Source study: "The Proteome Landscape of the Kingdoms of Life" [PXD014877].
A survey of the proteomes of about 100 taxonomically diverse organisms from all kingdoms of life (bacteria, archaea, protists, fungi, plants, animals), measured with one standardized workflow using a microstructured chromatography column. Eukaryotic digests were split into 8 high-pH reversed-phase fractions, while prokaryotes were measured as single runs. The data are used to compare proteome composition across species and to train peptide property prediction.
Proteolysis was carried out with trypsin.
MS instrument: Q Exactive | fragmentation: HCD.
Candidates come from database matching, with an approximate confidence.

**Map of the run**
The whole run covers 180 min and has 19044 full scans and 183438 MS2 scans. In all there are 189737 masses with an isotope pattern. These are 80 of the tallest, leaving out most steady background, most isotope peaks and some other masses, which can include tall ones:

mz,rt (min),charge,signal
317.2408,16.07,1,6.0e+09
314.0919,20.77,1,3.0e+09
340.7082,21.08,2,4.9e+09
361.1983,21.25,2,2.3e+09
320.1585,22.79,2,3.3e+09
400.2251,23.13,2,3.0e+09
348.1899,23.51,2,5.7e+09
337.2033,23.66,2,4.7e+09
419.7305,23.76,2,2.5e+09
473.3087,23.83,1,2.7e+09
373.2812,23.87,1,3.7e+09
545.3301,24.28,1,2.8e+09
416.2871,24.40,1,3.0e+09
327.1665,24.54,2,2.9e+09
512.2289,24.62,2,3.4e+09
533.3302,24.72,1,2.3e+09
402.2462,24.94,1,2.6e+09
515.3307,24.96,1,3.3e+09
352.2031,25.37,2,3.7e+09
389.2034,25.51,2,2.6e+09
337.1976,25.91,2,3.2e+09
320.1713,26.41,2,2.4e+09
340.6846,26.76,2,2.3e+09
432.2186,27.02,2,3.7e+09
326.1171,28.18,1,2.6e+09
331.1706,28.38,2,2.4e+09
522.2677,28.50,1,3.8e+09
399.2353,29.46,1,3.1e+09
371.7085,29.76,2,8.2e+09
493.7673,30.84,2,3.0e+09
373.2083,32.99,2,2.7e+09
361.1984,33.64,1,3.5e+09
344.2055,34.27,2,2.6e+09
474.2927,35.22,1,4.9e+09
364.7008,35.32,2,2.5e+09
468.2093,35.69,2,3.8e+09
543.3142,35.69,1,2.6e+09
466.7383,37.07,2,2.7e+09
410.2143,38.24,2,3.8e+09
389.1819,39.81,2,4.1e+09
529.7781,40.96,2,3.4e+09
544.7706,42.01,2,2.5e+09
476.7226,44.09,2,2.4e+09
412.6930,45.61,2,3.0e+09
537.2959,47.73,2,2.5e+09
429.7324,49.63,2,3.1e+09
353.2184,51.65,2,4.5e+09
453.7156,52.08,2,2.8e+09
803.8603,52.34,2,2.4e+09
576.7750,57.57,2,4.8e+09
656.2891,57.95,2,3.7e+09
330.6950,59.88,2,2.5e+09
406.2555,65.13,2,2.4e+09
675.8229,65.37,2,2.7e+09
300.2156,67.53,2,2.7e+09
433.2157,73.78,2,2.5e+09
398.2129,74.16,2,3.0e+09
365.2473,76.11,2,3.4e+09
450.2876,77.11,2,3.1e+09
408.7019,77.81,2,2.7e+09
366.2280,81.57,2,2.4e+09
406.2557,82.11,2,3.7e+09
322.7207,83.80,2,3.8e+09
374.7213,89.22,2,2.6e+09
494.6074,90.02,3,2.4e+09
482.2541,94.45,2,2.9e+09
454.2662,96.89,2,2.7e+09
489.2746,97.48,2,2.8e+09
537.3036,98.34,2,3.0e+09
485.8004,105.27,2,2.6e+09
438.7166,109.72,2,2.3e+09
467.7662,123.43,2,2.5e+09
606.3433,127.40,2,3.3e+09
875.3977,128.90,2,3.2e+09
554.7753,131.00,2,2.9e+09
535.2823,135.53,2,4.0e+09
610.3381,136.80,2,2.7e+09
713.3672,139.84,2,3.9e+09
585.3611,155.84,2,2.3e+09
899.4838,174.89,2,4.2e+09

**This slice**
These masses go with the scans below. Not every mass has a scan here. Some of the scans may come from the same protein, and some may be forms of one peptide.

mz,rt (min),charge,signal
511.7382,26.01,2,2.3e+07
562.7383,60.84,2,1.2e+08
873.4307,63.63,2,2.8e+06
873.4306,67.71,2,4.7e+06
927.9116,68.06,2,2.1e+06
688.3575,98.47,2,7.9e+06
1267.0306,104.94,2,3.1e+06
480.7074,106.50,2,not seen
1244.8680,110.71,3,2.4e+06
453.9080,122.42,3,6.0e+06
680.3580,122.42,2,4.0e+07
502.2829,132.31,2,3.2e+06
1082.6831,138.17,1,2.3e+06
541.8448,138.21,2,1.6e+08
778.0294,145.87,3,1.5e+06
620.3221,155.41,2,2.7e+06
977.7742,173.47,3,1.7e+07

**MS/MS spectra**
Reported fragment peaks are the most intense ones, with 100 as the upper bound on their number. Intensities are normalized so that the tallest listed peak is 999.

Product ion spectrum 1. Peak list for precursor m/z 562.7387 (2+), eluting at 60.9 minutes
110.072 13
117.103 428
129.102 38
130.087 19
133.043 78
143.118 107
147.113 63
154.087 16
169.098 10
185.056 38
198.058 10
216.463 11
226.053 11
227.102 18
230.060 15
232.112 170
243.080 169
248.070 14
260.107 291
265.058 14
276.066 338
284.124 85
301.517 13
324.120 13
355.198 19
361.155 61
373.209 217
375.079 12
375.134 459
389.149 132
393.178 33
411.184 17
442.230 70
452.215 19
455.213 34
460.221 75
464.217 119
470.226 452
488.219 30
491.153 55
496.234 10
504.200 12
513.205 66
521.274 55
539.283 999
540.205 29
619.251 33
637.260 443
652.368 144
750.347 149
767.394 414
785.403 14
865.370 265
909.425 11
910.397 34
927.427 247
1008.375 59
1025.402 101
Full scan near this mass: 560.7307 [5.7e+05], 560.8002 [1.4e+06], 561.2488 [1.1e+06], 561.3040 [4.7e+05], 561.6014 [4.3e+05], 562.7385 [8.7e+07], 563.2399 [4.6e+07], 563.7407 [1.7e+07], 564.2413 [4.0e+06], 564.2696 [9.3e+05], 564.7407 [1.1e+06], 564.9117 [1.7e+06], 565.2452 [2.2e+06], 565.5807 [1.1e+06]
Ions assigned:
- y1 +K, 147.113
- y3 +PE, 373.209
- y4 +S[+79.9663], 540.205
- y5 +P, 637.260
- y6 +I, 750.347
- y7 +D, 865.370
- y8 +C[+57.0215], 1025.402
- y8²⁺, 513.205
- b2 +VC[+57.0215], 260.107
- b3 +D, 375.134
- b4 +I, 488.219
- y1-H2O, 129.102
- y1-NH3, 130.087
- y3-H2O, 355.198
- y4-H3PO4, 442.230
- y5-H3PO4, 539.283
- y5-H2O, 619.251
- y6-H3PO4, 652.368
- y7-H3PO4, 767.394
- y8-H3PO4, 927.427
- y8-NH3, 1008.375
- y8-H3PO4²⁺, 464.217
- y8-H2O²⁺, 504.200
- a2, 232.112
- a4, 460.221
- internal PE, 227.102
- internal C[+57.0215]D-CO, 248.070
- internal PS[+79.9663], 265.058
- internal C[+57.0215]D, 276.066
- internal C[+57.0215]DI, 389.149
- internal PS[+79.9663]PE, 491.153
- C(cam) immonium, 133.043
Candidate: VC[+57.0215]DIPS[+79.9663]PEK (99%)
Protein: Pinin (PNN, E1C2F2)

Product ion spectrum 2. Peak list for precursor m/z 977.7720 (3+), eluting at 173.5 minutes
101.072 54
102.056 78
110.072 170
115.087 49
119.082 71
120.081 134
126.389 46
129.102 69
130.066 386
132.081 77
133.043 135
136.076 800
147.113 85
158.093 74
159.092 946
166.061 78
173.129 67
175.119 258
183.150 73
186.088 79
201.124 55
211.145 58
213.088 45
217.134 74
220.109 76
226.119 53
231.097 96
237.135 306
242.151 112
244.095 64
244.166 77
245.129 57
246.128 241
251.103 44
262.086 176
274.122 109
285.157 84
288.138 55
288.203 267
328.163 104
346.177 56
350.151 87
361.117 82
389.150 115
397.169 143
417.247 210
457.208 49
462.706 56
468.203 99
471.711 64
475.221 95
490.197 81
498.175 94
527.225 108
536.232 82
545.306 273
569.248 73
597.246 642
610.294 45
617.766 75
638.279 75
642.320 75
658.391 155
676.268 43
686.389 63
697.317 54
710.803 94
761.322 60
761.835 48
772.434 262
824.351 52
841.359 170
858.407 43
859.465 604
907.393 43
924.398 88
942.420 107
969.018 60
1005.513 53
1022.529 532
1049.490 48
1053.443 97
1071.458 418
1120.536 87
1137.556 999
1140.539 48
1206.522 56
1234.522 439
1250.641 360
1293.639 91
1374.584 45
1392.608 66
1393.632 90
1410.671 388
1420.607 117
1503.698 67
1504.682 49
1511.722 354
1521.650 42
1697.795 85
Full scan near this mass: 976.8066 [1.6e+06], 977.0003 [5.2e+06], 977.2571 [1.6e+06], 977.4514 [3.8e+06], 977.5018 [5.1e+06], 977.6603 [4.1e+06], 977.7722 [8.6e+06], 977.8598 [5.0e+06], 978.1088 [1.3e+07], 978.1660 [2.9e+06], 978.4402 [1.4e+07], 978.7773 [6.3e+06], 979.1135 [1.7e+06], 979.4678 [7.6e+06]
Ions assigned:
- y1 +R, 175.119
- y2 +L, 288.203
- y3 +E, 417.247
- y4 +Q, 545.306
- y5 +L, 658.391
- y6 +N, 772.434
- y7 +S, 859.465
- y8 +Y, 1022.529
- y9 +D, 1137.556
- y10 +I, 1250.641
- y11 +C[+57.0215], 1410.671
- y12 +T, 1511.722
- y13 +W, 1697.795
- b2 +VH, 237.135
- b3 +C[+57.0215], 397.169
- b4 +A, 468.203
- b5 +E, 597.246
- b8 +PFT, 942.420
- b8²⁺, 471.711
- b9 +E, 1071.458
- b9²⁺, 536.232
- b10 +Y, 1234.522
- b10²⁺, 617.766
- b11 +W, 1420.607
- b11²⁺, 710.803
- b12 +T, 1521.650
- b12²⁺, 761.322
- y1-NH3, 158.093
- y9-NH3, 1120.536
- b8-H2O, 924.398
- b8-H2O²⁺, 462.706
- b9-H2O, 1053.443
- b9-H2O²⁺, 527.225
- a5, 569.248
- a10, 1206.522
- a11, 1392.608
- internal TE-H2O, 213.088
- internal PF-CO, 217.134
- internal TE, 231.097
- internal LQ, 242.151
- internal PF, 245.129
- internal C[+57.0215]I-CO, 246.128
- internal YS, 251.103
- internal TC[+57.0215], 262.086
- internal C[+57.0215]I, 274.122
- internal PFT, 346.177
- internal YW, 350.151
- internal C[+57.0215]AE, 361.117
- internal C[+57.0215]ID, 389.150
- internal EPFT, 475.221
- internal TC[+57.0215]ID, 490.197
- internal HC[+57.0215]AE, 498.175
- internal PFTEY, 638.279
- Q immonium, 101.072
- E immonium, 102.056
- H immonium, 110.072
- F immonium, 120.081
- C(cam) immonium, 133.043
- Y immonium, 136.076
- W immonium, 159.092
Candidate: VHC[+57.0215]AEPFTEYWTC[+57.0215]IDYSNLQELR (99%)
Protein: NADH dehydrogenase [ubiquinone] 1 alpha subcomplex subunit 8 (NDUFA8, A0A8V1ADS5)

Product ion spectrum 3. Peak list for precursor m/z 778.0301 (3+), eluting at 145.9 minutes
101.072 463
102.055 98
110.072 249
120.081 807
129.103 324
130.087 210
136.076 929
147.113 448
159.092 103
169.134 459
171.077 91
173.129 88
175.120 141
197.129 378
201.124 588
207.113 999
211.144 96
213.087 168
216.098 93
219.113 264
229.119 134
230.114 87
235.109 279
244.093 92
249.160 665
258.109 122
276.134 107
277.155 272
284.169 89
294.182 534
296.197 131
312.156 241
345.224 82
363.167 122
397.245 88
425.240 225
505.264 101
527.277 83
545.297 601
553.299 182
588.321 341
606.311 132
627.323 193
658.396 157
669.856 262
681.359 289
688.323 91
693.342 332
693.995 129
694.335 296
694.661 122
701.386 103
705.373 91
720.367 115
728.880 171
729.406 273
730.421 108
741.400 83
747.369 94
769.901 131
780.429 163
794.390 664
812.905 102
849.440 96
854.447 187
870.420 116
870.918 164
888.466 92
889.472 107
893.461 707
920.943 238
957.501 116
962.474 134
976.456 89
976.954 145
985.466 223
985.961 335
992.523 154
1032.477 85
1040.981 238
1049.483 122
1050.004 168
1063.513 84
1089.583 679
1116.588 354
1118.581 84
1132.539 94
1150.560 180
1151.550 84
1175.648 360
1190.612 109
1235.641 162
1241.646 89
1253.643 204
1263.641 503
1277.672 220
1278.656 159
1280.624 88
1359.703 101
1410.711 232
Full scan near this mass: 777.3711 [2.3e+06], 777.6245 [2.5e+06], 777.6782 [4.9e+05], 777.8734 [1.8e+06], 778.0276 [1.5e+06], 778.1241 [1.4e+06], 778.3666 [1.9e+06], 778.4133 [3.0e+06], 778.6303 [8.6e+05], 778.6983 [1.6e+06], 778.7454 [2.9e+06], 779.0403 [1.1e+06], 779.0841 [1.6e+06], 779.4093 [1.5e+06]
Ions assigned:
- y1 +R, 175.120
- y3 +LG, 345.224
- y6 +LAE, 658.396
- y11, 1116.588
- y12 +H, 1253.643
- y12²⁺, 627.323
- y13²⁺ +W, 720.367
- y15²⁺ +NA, 812.905
- y16²⁺ +D, 870.420
- y17²⁺ +T, 920.943
- y18²⁺ +E, 985.466
- b2 +SF, 235.109
- b3 +Q, 363.167
- y12-H2O, 1235.641
- y14-NH3²⁺, 747.369
- y18-H2O²⁺, 976.456
- y18-NH3²⁺, 976.954
- y19-NH3²⁺, 1040.981
- a2, 207.113
- Q immonium, 101.072
- E immonium, 102.055
- H immonium, 110.072
- F immonium, 120.081
- W immonium, 159.092
- y16²⁺ M+1, 870.918
- y18²⁺ M+1, 985.961
Candidate: SFQETDNAWHGGC[+57.0215]LALAELGR (99%)
Protein: Tubulin-specific chaperone D (TBCD, Q5ZI87)

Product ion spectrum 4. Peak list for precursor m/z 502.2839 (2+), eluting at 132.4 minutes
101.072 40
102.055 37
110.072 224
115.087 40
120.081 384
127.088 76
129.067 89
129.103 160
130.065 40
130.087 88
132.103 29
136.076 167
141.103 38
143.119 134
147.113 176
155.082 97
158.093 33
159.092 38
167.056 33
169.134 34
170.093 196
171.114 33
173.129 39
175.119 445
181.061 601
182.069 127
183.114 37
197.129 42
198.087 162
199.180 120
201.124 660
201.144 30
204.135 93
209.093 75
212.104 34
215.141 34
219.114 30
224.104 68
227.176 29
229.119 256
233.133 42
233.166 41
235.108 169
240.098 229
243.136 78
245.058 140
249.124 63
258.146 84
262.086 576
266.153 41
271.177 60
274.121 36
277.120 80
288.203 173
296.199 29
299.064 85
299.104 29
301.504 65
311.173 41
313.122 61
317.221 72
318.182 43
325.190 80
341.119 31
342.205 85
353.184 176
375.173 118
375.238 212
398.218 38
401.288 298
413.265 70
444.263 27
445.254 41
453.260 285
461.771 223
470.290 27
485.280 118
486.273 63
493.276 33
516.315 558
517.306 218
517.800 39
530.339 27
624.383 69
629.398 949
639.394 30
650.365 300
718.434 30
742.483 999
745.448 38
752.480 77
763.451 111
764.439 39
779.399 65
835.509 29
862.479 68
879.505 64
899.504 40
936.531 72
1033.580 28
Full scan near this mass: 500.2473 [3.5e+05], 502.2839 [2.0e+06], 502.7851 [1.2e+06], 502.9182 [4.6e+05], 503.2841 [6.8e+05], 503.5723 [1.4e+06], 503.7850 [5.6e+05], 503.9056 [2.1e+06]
Ions assigned:
- y1 +R, 175.119
- y2 +I, 288.203
- y3 +I, 401.288
- y4 +D, 516.315
- y5 +L, 629.398
- y6 +L, 742.483
- b2 +NM[+15.9949], 262.086
- b3 +L, 375.173
- y1-NH3, 158.093
- y2-NH3, 271.177
- b2-CH4SO, 198.087
- b2-NH3, 245.058
- b3-CH4SO, 311.173
- precursor-H2O²⁺, 493.276
- internal LLD, 342.205
Candidate: NM[+15.9949]LLDIIR (99%)
Protein: Tubulin-specific chaperone D (TBCD, Q5ZI87)

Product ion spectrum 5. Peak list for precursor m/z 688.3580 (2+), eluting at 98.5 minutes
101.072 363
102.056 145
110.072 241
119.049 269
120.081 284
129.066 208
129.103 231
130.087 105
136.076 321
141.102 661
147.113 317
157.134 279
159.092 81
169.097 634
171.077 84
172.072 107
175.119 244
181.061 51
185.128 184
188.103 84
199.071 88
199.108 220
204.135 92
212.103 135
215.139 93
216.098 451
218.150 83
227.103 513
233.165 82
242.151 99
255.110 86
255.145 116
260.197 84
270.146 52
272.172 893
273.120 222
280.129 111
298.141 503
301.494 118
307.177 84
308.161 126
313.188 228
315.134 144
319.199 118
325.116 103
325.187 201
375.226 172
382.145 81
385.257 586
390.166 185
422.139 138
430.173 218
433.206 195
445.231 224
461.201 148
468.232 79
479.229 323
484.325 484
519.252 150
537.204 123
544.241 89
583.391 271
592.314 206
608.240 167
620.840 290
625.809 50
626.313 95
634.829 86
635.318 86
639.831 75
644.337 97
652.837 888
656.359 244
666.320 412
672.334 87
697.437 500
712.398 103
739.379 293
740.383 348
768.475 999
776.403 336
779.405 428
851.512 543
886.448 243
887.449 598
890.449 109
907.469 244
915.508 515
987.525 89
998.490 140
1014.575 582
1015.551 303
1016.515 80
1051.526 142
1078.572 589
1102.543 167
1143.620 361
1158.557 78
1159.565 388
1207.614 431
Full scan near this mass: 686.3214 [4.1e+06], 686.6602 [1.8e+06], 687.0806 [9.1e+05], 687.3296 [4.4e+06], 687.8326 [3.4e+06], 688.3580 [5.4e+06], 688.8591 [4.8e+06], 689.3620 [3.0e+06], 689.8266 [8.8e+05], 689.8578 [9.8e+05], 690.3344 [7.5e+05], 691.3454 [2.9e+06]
Ions assigned:
- y1 +R, 175.119
- y2 +P, 272.172
- y3 +L, 385.257
- y4 +V, 484.325
- y5 +V, 583.391
- y6 +N, 697.437
- y7 +A, 768.475
- y8 +M[+15.9949], 915.508
- y9 +Y, 1078.572
- y10 +E, 1207.614
- y11²⁺ +P, 652.837
- b2 +AP, 169.097
- b3 +E, 298.141
- b4 +Y, 461.201
- b5 +M[+15.9949], 608.240
- y2-NH3, 255.145
- y8-CH4SO, 851.512
- y9-CH4SO, 1014.575
- y10-CH4SO, 1143.620
- y11-CH4SO²⁺, 620.840
- b3-H2O, 280.129
- b5-CH4SO, 544.241
- a2, 141.102
- a3, 270.146
- a4, 433.206
- precursor-CH4SO²⁺, 656.359
- internal NVV, 313.188
- internal YM[+15.9949]A, 382.145
- internal PEY, 390.166
- internal PEYM[+15.9949], 537.204
- E immonium, 102.056
- Y immonium, 136.076
Candidate: APEYM[+15.9949]ANVVLPR (99%)
Protein: Tubulin-specific chaperone D (TBCD, Q5ZI87)

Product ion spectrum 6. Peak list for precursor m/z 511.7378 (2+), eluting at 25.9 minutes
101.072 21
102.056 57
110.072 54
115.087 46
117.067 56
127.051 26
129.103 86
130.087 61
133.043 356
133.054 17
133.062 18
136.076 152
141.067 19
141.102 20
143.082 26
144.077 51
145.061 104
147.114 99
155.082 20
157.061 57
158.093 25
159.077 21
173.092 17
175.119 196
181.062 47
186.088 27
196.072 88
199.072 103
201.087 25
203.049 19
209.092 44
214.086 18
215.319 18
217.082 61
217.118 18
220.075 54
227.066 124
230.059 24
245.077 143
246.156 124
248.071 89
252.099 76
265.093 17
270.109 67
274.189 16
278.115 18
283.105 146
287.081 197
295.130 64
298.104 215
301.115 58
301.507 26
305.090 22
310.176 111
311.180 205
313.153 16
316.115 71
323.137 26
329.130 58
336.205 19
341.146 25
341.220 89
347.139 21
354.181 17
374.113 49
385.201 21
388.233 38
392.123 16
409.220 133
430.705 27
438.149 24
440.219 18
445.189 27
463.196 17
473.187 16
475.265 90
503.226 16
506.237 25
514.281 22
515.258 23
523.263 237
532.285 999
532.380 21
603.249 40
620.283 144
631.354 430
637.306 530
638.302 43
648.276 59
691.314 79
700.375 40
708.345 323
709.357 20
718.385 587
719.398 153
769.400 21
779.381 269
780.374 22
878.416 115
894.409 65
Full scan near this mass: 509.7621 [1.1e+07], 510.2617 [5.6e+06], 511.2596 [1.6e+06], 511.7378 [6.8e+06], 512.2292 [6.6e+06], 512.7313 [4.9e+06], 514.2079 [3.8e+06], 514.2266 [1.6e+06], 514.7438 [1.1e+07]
Ions assigned:
- y1 +R, 175.119
- y2 +V, 274.189
- y3 +N, 388.233
- y4 +S, 475.265
- y5 +G, 532.285
- y6 +V, 631.354
- y7 +S, 718.385
- y8 +C[+57.0215], 878.416
- b2 +GS, 145.061
- b3 +C[+57.0215], 305.090
- b4 +S, 392.123
- y1-NH3, 158.093
- y5-NH3, 515.258
- y7-H2O, 700.375
- y8-H2O²⁺, 430.705
- b2-H2O, 127.051
- b3-H2O, 287.081
- b4-H2O, 374.113
- b5-H2O, 473.187
- a2, 117.067
- precursor-NH3²⁺, 503.226
- internal C[+57.0215]SV-H2O, 329.130
- internal C[+57.0215]SV, 347.139
- C(cam) immonium, 133.043
Candidate: GSC[+57.0215]SVGSNVR (99%)
Protein: a variant or close relative of Tubulin-specific chaperone D (TBCD, Q5ZI87)
Another precursor seems to contribute: EDAANNYAR, charge 2, m/z 512.23; its peaks: b2 245.077, y2 246.156, b3 316.115, y3 409.220, y4 523.263, y5 637.306, y6 708.345, y7 779.381, y8 894.409

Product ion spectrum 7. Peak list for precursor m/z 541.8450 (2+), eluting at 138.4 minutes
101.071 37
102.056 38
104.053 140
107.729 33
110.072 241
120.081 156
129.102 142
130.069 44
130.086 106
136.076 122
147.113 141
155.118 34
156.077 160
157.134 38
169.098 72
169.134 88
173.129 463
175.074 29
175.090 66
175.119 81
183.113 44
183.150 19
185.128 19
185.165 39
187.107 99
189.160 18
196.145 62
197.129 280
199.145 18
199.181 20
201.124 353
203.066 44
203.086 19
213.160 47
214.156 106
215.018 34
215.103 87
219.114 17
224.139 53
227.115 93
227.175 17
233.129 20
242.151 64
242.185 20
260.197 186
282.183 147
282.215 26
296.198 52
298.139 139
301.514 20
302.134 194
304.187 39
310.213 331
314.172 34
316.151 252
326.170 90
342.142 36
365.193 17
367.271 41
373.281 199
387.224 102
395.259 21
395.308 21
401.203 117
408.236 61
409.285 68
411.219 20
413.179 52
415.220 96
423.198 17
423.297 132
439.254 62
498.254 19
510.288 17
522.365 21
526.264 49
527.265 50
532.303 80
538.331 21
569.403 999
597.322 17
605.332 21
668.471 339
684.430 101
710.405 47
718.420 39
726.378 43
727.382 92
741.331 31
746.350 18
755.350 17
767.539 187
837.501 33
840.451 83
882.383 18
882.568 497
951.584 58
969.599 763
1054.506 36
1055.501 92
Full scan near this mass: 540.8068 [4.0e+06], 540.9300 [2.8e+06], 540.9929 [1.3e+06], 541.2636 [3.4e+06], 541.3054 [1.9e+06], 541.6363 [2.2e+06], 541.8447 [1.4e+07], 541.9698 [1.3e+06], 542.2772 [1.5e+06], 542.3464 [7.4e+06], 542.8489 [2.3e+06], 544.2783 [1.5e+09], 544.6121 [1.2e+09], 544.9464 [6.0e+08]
Ions assigned:
- y1 +K, 147.113
- y2 +L, 260.197
- y3 +I, 373.281
- y5 +PV, 569.403
- y6 +V, 668.471
- y7 +V, 767.539
- y8 +D, 882.568
- y9 +S, 969.599
- b2 +IS, 201.124
- b3 +D, 316.151
- b4 +V, 415.220
- b7 +VPV, 710.405
- y1-H2O, 129.102
- y1-NH3, 130.086
- y2-H2O, 242.185
- y9-H2O, 951.584
- b2-H2O, 183.113
- b3-H2O, 298.139
- a2, 173.129
- a4, 387.224
- internal VP-CO, 169.134
- internal VI-CO, 185.165
- internal DV-CO, 187.107
- internal VP, 197.129
- internal VV, 199.145
- internal IL-CO, 199.181
- internal SD, 203.066
- internal VI, 213.160
- internal DV, 215.103
- internal IL, 227.175
- internal VVP, 296.198
- internal SDV, 302.134
- internal PVI, 310.213
- internal DVV, 314.172
- internal SDVV, 401.203
- internal VPVI, 409.285
- internal PVIL, 423.297
Candidate: ISDVVPVILK (98%)
Protein: Tubulin-specific chaperone D (TBCD, Q5ZI87)

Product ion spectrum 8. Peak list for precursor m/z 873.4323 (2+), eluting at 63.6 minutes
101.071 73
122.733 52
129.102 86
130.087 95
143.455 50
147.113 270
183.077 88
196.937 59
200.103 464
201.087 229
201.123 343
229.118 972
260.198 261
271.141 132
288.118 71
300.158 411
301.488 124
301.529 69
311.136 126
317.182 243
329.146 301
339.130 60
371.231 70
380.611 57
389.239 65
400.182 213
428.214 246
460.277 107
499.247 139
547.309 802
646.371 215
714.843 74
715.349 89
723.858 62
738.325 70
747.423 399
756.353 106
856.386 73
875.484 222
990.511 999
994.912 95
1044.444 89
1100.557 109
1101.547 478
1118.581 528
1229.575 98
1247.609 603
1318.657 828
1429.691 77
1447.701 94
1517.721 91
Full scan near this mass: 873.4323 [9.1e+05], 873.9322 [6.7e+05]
Ions assigned:
- y1 +K, 147.113
- y2 +I, 260.198
- y3 +E, 389.239
- y4 +A, 460.277
- y5 +S, 547.309
- y6 +V, 646.371
- y7 +T, 747.423
- y8 +Q, 875.484
- y9 +N[+0.9840], 990.511
- y10 +Q, 1118.581
- y11 +E, 1247.609
- y12 +A, 1318.657
- y13²⁺ +Q, 723.858
- b2 +VE, 229.118
- b3 +A, 300.158
- b4 +Q, 428.214
- b5 +A, 499.247
- b7 +EQ, 756.353
- y1-H2O, 129.102
- y1-NH3, 130.087
- y3-H2O, 371.231
- y10-H2O, 1100.557
- y10-NH3, 1101.547
- y13-NH3, 1429.691
- y13-H2O²⁺, 714.843
- y13-NH3²⁺, 715.349
- a2, 201.123
- internal EA-H2O, 183.077
- internal AQ, 200.103
- internal EA, 201.087
- internal AQA, 271.141
- internal SAE, 288.118
- internal EAQ-H2O, 311.136
- internal EAQ, 329.146
- internal EAQA, 400.182
- Q immonium, 101.071
Candidate: VEAQAEQN[+0.9840]QTVSAEIK (98%)
Protein: Pinin (PNN, E1C2F2)

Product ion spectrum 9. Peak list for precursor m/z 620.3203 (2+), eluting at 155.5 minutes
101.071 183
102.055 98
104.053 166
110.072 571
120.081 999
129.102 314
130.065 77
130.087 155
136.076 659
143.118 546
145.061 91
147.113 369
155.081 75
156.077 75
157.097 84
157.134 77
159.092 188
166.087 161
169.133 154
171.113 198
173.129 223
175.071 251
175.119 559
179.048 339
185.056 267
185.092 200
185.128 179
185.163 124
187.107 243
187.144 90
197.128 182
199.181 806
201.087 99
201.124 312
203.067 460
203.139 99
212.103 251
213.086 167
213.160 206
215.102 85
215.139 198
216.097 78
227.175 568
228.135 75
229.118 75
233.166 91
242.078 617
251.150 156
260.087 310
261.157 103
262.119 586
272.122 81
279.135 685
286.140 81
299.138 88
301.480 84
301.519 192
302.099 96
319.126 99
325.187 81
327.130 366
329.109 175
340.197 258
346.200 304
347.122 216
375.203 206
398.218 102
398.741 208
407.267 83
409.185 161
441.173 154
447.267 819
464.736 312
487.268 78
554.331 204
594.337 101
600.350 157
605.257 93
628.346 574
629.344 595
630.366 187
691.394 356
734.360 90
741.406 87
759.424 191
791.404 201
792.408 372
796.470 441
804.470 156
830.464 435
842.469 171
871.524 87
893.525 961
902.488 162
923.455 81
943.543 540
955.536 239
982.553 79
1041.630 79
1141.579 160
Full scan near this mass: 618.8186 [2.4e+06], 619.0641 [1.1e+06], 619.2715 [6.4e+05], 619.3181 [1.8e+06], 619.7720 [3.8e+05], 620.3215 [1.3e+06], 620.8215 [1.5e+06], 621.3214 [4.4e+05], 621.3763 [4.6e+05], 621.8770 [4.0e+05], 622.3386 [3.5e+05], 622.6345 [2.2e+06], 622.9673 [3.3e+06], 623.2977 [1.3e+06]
Ions assigned:
- y2 +LA, 203.139
- y3 +H, 340.197
- y4 +F, 487.268
- y5 +L, 600.350
- y7 +PV, 796.470
- y7²⁺, 398.741
- y8 +P, 893.525
- y8²⁺, 447.267
- b2 +DS, 203.067
- b3 +G, 260.087
- b4 +S, 347.122
- y2-H2O, 185.128
- b2-H2O, 185.056
- b3-H2O, 242.078
- b4-H2O, 329.109
- a2, 175.071
- a4, 319.126
- internal LFH, 398.218
- internal PPVL, 407.267
- internal PPVLF, 554.331
- internal PVLFH, 594.337
- internal PPVLFH, 691.394
- H immonium, 110.072
- F immonium, 120.081
Candidate: DSGSPPVLFHLA (99%)
Protein: Tubulin-specific chaperone D (TBCD, Q5ZI87)

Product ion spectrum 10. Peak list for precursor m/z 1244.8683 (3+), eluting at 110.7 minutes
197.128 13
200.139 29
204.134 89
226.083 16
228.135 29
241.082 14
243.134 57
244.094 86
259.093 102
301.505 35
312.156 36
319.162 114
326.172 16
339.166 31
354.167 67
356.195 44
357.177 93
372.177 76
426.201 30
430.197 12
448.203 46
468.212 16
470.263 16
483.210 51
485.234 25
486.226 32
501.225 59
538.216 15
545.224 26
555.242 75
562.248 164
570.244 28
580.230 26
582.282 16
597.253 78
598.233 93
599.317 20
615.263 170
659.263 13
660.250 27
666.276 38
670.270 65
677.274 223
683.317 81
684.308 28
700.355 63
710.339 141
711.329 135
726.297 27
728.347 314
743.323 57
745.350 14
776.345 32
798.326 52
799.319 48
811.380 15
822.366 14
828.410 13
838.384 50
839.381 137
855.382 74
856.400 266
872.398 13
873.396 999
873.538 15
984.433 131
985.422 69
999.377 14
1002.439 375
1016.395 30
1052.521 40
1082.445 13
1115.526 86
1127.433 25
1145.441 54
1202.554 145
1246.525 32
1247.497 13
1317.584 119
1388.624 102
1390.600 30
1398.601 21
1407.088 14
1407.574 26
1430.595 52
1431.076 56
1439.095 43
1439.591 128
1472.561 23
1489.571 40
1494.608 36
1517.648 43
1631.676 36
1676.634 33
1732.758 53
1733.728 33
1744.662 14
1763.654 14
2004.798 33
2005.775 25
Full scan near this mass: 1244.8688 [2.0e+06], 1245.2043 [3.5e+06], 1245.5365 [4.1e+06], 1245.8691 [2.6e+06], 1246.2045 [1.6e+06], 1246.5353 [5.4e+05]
Ions assigned:
- y2 +GK, 204.134
- y3 +N[+0.9840], 319.162
- y4 +E, 448.203
- y5 +N, 562.248
- y6 +D, 677.274
- y7 +V, 776.345
- y8 +P, 873.396
- y9 +E, 1002.439
- y10 +I, 1115.526
- y11 +S, 1202.554
- y12 +D, 1317.584
- y13 +A, 1388.624
- y14 +E, 1517.648
- y16 +TN, 1732.758
- y26²⁺, 1439.095
- b2 +EE, 259.093
- b3 +I, 372.177
- b4 +E, 501.225
- b5 +N, 615.263
- b6 +I, 728.347
- b7 +Q, 856.400
- b9 +PV, 1052.521
- y4-H2O, 430.197
- y5-NH3, 545.224
- y6-H2O, 659.263
- y6-NH3, 660.250
- y8-H2O, 855.382
- y9-H2O, 984.433
- y9-NH3, 985.422
- y26-NH3²⁺, 1430.595
- y27-NH3²⁺, 1494.608
- b2-H2O, 241.082
- b3-H2O, 354.167
- b4-H2O, 483.210
- b5-H2O, 597.253
- b5-NH3, 598.233
- b6-H2O, 710.339
- b7-NH3, 839.381
- a6, 700.355
- a7, 828.410
- internal PV, 197.128
- internal NI-CO, 200.139
- internal EN-H2O, 226.083
- internal NI, 228.135
- internal EI, 243.134
- internal EN, 244.094
- internal PVD, 312.156
- internal EPV, 326.172
- internal IEN-H2O, 339.166
- internal NIQ, 356.195
- internal IEN, 357.177
- internal PVDN, 426.201
- internal IENI, 470.263
- internal ENIQ, 485.234
- internal PVDNE, 555.242
- internal PVDNEN[+0.9840], 670.270
- y26²⁺ M+1, 1439.591
Candidate: EEIENIQPVDNEQDM[+15.9949]AETNEADSIEPVDNEN[+0.9840]GK (99%)
Protein: Pinin (PNN, E1C2F2)

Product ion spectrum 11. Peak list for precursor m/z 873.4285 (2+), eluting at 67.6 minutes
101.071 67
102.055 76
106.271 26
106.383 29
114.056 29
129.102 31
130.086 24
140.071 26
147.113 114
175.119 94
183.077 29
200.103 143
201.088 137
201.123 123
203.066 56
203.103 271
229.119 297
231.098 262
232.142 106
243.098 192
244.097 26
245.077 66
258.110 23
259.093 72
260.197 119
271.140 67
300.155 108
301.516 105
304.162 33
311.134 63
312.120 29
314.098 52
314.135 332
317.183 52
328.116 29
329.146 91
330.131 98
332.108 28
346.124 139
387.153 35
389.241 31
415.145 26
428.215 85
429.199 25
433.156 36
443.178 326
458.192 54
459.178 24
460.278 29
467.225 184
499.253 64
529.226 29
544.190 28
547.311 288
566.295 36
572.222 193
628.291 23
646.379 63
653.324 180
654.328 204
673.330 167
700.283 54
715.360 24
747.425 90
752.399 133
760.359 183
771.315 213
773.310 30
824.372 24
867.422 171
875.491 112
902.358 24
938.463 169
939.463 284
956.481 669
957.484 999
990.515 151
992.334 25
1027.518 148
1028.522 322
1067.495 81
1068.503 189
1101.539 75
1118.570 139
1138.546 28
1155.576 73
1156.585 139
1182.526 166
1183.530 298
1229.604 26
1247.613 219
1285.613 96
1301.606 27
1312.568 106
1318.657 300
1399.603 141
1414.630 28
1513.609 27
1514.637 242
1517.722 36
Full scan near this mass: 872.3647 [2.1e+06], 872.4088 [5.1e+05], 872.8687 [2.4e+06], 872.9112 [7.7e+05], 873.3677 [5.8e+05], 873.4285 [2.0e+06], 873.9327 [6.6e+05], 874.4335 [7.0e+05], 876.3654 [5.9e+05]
The same precursor as scan 8, but 4 min later. Recurring here: scan 8's y5, y6, y7, y8, y9, y10, y11 and y12.
Ions assigned:
- y1 +K, 147.113
- y2 +I, 260.197
- y3 +E, 389.241
- y4 +A, 460.278
- y5 +S, 547.311
- y6 +V, 646.379
- y7 +T, 747.425
- y8 +Q, 875.491
- y9 +N[+0.9840], 990.515
- y10 +Q, 1118.570
- y11 +E, 1247.613
- y12 +A, 1318.657
- b2 +VE, 229.119
- b3 +A, 300.155
- b4 +Q, 428.215
- b5 +A, 499.253
- b6 +E, 628.291
- y1-H2O, 129.102
- y1-NH3, 130.086
- y10-NH3, 1101.539
- y11-H2O, 1229.604
- b11-NH3, 1182.526
- a2, 201.123
- internal AQA, 271.140
- internal EAQ-H2O, 311.134
- internal EAQ, 329.146
- Q immonium, 101.071
- E immonium, 102.055
Candidate: VEAQAEQN[+0.9840]QTVSAEIK (95%)
Protein: Pinin (PNN, E1C2F2)

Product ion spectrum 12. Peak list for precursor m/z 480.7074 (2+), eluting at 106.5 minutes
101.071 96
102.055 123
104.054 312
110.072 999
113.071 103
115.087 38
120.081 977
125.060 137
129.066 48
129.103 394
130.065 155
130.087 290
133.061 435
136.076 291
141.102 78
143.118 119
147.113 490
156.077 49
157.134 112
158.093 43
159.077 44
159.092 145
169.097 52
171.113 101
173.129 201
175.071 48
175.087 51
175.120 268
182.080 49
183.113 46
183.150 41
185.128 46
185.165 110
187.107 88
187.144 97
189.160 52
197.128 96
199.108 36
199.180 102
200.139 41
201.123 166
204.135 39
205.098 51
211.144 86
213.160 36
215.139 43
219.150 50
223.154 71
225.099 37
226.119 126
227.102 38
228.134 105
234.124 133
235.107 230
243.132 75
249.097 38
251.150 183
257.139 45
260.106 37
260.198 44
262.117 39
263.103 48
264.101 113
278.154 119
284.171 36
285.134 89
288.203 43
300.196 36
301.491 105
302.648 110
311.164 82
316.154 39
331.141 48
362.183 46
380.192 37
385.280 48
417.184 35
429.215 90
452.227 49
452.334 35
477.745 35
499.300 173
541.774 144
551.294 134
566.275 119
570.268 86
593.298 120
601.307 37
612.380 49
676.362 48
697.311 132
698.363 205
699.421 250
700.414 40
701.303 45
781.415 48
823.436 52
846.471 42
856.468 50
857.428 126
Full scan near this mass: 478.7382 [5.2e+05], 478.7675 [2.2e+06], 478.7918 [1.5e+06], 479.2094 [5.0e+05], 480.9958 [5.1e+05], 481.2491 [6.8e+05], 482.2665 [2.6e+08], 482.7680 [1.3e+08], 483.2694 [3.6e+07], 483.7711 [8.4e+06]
Ions assigned:
- y1 +N, 133.061
- y2 +M, 264.101
- b2 +HL, 251.150
- b3 +E, 380.192
- b4 +W, 566.275
- b5 +M, 697.311
- b3-H2O, 362.183
- a2, 223.154
- internal LEW, 429.215
- E immonium, 102.055
- M immonium, 104.054
- H immonium, 110.072
- W immonium, 159.092
Candidate: HLEWMMN (40%)
Protein: Tubulin-specific chaperone D (TBCD, Q5ZI87), if the peptide is right

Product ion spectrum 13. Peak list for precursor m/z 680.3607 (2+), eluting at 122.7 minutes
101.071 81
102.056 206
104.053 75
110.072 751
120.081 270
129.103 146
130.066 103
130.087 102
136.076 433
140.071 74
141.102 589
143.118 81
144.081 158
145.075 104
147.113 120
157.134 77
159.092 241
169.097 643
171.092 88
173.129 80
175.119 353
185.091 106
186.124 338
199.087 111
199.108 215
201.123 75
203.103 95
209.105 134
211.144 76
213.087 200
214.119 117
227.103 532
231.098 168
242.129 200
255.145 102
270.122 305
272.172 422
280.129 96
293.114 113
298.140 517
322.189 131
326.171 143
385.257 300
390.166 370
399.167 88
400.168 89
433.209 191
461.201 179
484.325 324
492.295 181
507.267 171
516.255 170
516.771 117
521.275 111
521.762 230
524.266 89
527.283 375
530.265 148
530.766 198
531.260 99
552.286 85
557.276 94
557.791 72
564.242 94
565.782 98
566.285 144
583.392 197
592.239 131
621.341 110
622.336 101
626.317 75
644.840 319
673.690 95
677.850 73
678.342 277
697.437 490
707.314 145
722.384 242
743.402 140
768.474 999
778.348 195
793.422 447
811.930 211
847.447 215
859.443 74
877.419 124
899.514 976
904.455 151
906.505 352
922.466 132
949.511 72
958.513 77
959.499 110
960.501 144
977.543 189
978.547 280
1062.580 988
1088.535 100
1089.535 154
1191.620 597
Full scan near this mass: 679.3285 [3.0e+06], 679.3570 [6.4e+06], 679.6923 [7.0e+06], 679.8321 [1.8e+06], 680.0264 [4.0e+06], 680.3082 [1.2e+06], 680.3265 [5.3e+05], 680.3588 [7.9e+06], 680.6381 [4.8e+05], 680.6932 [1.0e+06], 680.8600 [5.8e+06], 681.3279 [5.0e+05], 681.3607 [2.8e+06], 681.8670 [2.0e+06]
Relative to scan 5, this peptide measures about 15.99 Da lighter. Recurring here: scan 5's b4, y1, y2, y3, y4, y5, y6 and y7. Moved by the same mass, divided by the ion's charge: that scan's b5 to 592.239, y8 to 899.514, y9 to 1062.580, y10 to 1191.620, y11²⁺ to 644.840.
Ions assigned:
- y1 +R, 175.119
- y2 +P, 272.172
- y3 +L, 385.257
- y4 +V, 484.325
- y5 +V, 583.392
- y6 +N, 697.437
- y7 +A, 768.474
- y8 +M, 899.514
- y9 +Y, 1062.580
- y10 +E, 1191.620
- y11²⁺ +P, 644.840
- b2 +AP, 169.097
- b3 +E, 298.140
- b4 +Y, 461.201
- b5 +M, 592.239
- y2-NH3, 255.145
- b3-H2O, 280.129
- a2, 141.102
- a4, 433.209
- internal NV-CO, 186.124
- internal PE-CO, 199.108
- internal LP, 211.144
- internal NV, 214.119
- internal PE, 227.103
- internal EY, 293.114
- internal PEY, 390.166
- E immonium, 102.056
- M immonium, 104.053
- Y immonium, 136.076
Candidate: APEYMANVVLPR (99%)
Protein: Tubulin-specific chaperone D (TBCD, Q5ZI87)

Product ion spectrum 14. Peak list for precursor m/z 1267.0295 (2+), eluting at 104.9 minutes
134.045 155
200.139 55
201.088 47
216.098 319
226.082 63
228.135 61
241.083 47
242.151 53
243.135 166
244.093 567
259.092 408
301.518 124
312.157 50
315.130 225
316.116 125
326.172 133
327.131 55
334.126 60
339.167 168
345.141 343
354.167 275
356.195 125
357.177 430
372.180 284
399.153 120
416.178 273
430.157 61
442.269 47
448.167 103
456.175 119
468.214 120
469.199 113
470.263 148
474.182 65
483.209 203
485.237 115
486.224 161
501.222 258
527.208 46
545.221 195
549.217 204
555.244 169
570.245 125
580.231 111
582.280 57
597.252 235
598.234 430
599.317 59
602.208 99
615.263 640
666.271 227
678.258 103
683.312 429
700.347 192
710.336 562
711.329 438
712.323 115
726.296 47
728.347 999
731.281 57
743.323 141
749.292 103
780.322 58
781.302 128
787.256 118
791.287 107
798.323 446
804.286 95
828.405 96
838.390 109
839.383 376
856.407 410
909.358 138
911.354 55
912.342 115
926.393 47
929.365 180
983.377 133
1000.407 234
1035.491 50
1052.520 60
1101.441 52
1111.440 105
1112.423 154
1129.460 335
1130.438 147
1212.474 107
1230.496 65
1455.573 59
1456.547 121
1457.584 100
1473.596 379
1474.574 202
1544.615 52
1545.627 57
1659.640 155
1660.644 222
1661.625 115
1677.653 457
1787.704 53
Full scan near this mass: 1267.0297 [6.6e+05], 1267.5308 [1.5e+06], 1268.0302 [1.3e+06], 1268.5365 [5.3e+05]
Against scan 10, the neutral mass is about 1199.54 Da lighter. Shared peaks include scan 10's b2, b3, b4, b5, b6, b7 and b9.
Ions assigned:
- y1 +D, 134.045
- y3 +EA, 334.126
- y4 +N, 448.167
- y5 +T, 549.217
- y6 +E, 678.258
- y7 +A, 749.292
- y15, 1677.653
- b2 +EE, 259.092
- b3 +I, 372.180
- b4 +E, 501.222
- b5 +N, 615.263
- b6 +I, 728.347
- b7 +Q, 856.407
- b9 +PV, 1052.520
- y3-H2O, 316.116
- y4-H2O, 430.157
- y7-H2O, 731.281
- y15-H2O, 1659.640
- y15-NH3, 1660.644
- y16-H2O, 1787.704
- b2-H2O, 241.083
- b3-H2O, 354.167
- b4-H2O, 483.209
- b5-H2O, 597.252
- b5-NH3, 598.234
- b6-H2O, 710.336
- b6-NH3, 711.329
- b7-H2O, 838.390
- b7-NH3, 839.383
- b9-NH3, 1035.491
- internal NI-CO, 200.139
- internal AE, 201.088
- internal TN, 216.098
- internal EN-H2O, 226.082
- internal NI, 228.135
- internal IQ, 242.151
- internal EI, 243.135
- internal EN, 244.093
- internal PVD, 312.157
- internal NEA, 315.130
- internal ETN-H2O, 327.131
- internal IEN-H2O, 339.167
- internal ETN, 345.141
- internal NIQ, 356.195
- internal IEN, 357.177
- internal AETN, 416.178
- internal IENI, 470.263
- internal ETNE, 474.182
- internal ENIQ, 485.237
- internal EIEN, 486.224
- internal PVDNE, 555.244
Candidate: EEIENIQPVDNEQDMAETNEAD (99%)
Protein: Pinin (PNN, E1C2F2)

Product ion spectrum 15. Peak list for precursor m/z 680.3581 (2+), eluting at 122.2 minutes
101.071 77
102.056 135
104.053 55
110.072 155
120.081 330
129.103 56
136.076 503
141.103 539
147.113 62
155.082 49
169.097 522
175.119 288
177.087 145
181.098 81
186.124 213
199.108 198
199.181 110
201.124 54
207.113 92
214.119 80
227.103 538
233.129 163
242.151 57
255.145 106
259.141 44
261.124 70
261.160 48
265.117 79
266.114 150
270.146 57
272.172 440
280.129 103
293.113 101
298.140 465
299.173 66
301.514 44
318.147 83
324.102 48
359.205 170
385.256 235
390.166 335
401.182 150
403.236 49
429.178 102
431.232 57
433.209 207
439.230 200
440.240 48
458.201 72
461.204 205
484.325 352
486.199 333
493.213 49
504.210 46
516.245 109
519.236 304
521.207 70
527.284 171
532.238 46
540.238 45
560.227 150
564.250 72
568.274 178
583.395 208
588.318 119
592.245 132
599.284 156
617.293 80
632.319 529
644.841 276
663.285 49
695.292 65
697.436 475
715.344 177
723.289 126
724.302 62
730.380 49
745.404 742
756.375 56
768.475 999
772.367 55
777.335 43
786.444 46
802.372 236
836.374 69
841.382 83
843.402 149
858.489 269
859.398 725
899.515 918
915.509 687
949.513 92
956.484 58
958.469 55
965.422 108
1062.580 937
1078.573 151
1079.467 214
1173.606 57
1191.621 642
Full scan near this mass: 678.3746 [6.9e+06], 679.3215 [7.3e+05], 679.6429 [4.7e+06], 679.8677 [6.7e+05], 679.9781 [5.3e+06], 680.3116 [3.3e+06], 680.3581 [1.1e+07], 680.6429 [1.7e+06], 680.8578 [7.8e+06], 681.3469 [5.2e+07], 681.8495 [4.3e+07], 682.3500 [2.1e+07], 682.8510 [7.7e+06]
The same precursor as scan 13. Recurring here: that scan's y4, y5, y6, y7, y8, y9, y10 and y11²⁺.
Ions assigned:
- y1 +R, 175.119
- y2 +P, 272.172
- y3 +L, 385.256
- y4 +V, 484.325
- y5 +V, 583.395
- y6 +N, 697.436
- y7 +A, 768.475
- y8 +M, 899.515
- y9 +Y, 1062.580
- y10 +E, 1191.621
- y11²⁺ +P, 644.841
- b2 +AP, 169.097
- b3 +E, 298.140
- b4 +Y, 461.204
- b5 +M, 592.245
- b6 +A, 663.285
- y2-NH3, 255.145
- y10-H2O, 1173.606
- b3-H2O, 280.129
- a2, 141.103
- a3, 270.146
- a4, 433.209
- a5, 564.250
- internal NV-CO, 186.124
- internal PE-CO, 199.108
- internal NV, 214.119
- internal PE, 227.103
- internal EY-CO, 265.117
- internal EY, 293.113
- internal PEY, 390.166
- internal PEYM, 521.207
- E immonium, 102.056
- M immonium, 104.053
- Y immonium, 136.076
Candidate: APEYMANVVLPR (99%)
Protein: Tubulin-specific chaperone D (TBCD, Q5ZI87)
Another precursor seems to contribute: YC[+57.0215]VHYLENVGSFEYTR, charge 3, m/z 679.64; its peaks: b2 324.102, y3 439.230, b4 560.227, y4 568.274, y5 715.344, b5 723.289, y6 802.372, b6 836.374, y7 859.398, y8 958.469, b7 965.422, b8 1079.467

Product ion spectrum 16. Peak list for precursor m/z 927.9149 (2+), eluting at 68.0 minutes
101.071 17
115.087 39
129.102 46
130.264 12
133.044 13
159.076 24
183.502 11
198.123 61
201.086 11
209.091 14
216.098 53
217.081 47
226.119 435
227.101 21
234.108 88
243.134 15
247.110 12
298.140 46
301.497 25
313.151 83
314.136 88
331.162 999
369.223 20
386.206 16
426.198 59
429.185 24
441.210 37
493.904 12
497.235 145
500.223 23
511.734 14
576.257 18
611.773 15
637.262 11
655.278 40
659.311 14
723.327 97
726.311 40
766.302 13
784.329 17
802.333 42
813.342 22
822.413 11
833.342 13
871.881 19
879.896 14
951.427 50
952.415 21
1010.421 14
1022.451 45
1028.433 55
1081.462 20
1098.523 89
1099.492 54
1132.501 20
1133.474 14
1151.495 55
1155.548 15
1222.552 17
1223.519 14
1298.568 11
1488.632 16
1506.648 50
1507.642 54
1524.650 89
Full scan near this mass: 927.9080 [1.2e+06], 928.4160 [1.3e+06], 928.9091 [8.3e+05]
Ions assigned:
- y2 +QS, 234.108
- y3 +P, 331.162
- y11, 1132.501
- b3 +APE, 298.140
- b5 +AQ, 497.235
- b7 +PE, 723.327
- b9 +PM, 951.427
- b10 +A, 1022.451
- b11 +E, 1151.495
- b12 +A, 1222.552
- b15 +SSQ, 1524.650
- y2-H2O, 216.098
- y2-NH3, 217.081
- y3-H2O, 313.151
- y3-NH3, 314.136
- y4-H2O, 441.210
- b11-H2O, 1133.474
- b15-H2O, 1506.648
- b15-NH3, 1507.642
- internal AS, 159.076
- internal QP-CO, 198.123
- internal EA, 201.086
- internal PE-H2O, 209.091
- internal QP, 226.119
- internal PE, 227.101
- internal PEAQ, 426.198
- internal PEPMAE, 655.278
- Q immonium, 101.071
Candidate: APEAQPEPMAEASSQPQS (98%)
Protein: Pinin (PNN, E1C2F2)

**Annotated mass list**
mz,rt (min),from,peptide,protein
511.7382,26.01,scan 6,GSC[+57.0215]SVGSNVR,a variant or close relative of TBCD
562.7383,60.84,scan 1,VC[+57.0215]DIPS[+79.9663]PEK,PNN
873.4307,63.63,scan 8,VEAQAEQN[+0.9840]QTVSAEIK,PNN
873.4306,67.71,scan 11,VEAQAEQN[+0.9840]QTVSAEIK,PNN
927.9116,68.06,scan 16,APEAQPEPMAEASSQPQS,PNN
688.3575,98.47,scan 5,APEYM[+15.9949]ANVVLPR,TBCD
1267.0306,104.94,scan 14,EEIENIQPVDNEQDMAETNEAD,PNN
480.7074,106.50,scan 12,HLEWMMN (only a guess),"TBCD, if the peptide is right"
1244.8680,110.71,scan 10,EEIENIQPVDNEQDM[+15.9949]AETNEADSIEPVDNEN[+0.9840]GK,PNN
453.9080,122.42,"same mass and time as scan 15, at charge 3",APEYMANVVLPR,TBCD
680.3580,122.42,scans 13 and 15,APEYMANVVLPR,TBCD
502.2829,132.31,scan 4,NM[+15.9949]LLDIIR,TBCD
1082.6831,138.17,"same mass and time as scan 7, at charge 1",ISDVVPVILK,TBCD
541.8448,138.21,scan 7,ISDVVPVILK,TBCD
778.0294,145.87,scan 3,SFQETDNAWHGGC[+57.0215]LALAELGR,TBCD
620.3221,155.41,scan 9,DSGSPPVLFHLA,TBCD
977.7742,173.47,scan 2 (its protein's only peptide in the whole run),VHC[+57.0215]AEPFTEYWTC[+57.0215]IDYSNLQELR,NDUFA8 (rests on one peptide)

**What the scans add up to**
- Scans 1, 8, 10, 11, 14 and 16: 5 peptides of Pinin (PNN, E1C2F2). These scans cover residues 393-425, 440-448, 467-484 and 516-531 of its 691 residues.
- Scans 3, 4, 5, 6, 7, 9, 13 and 15: 6 peptides of Tubulin-specific chaperone D (TBCD, Q5ZI87) or of its close relatives. Scan 12 may belong here too.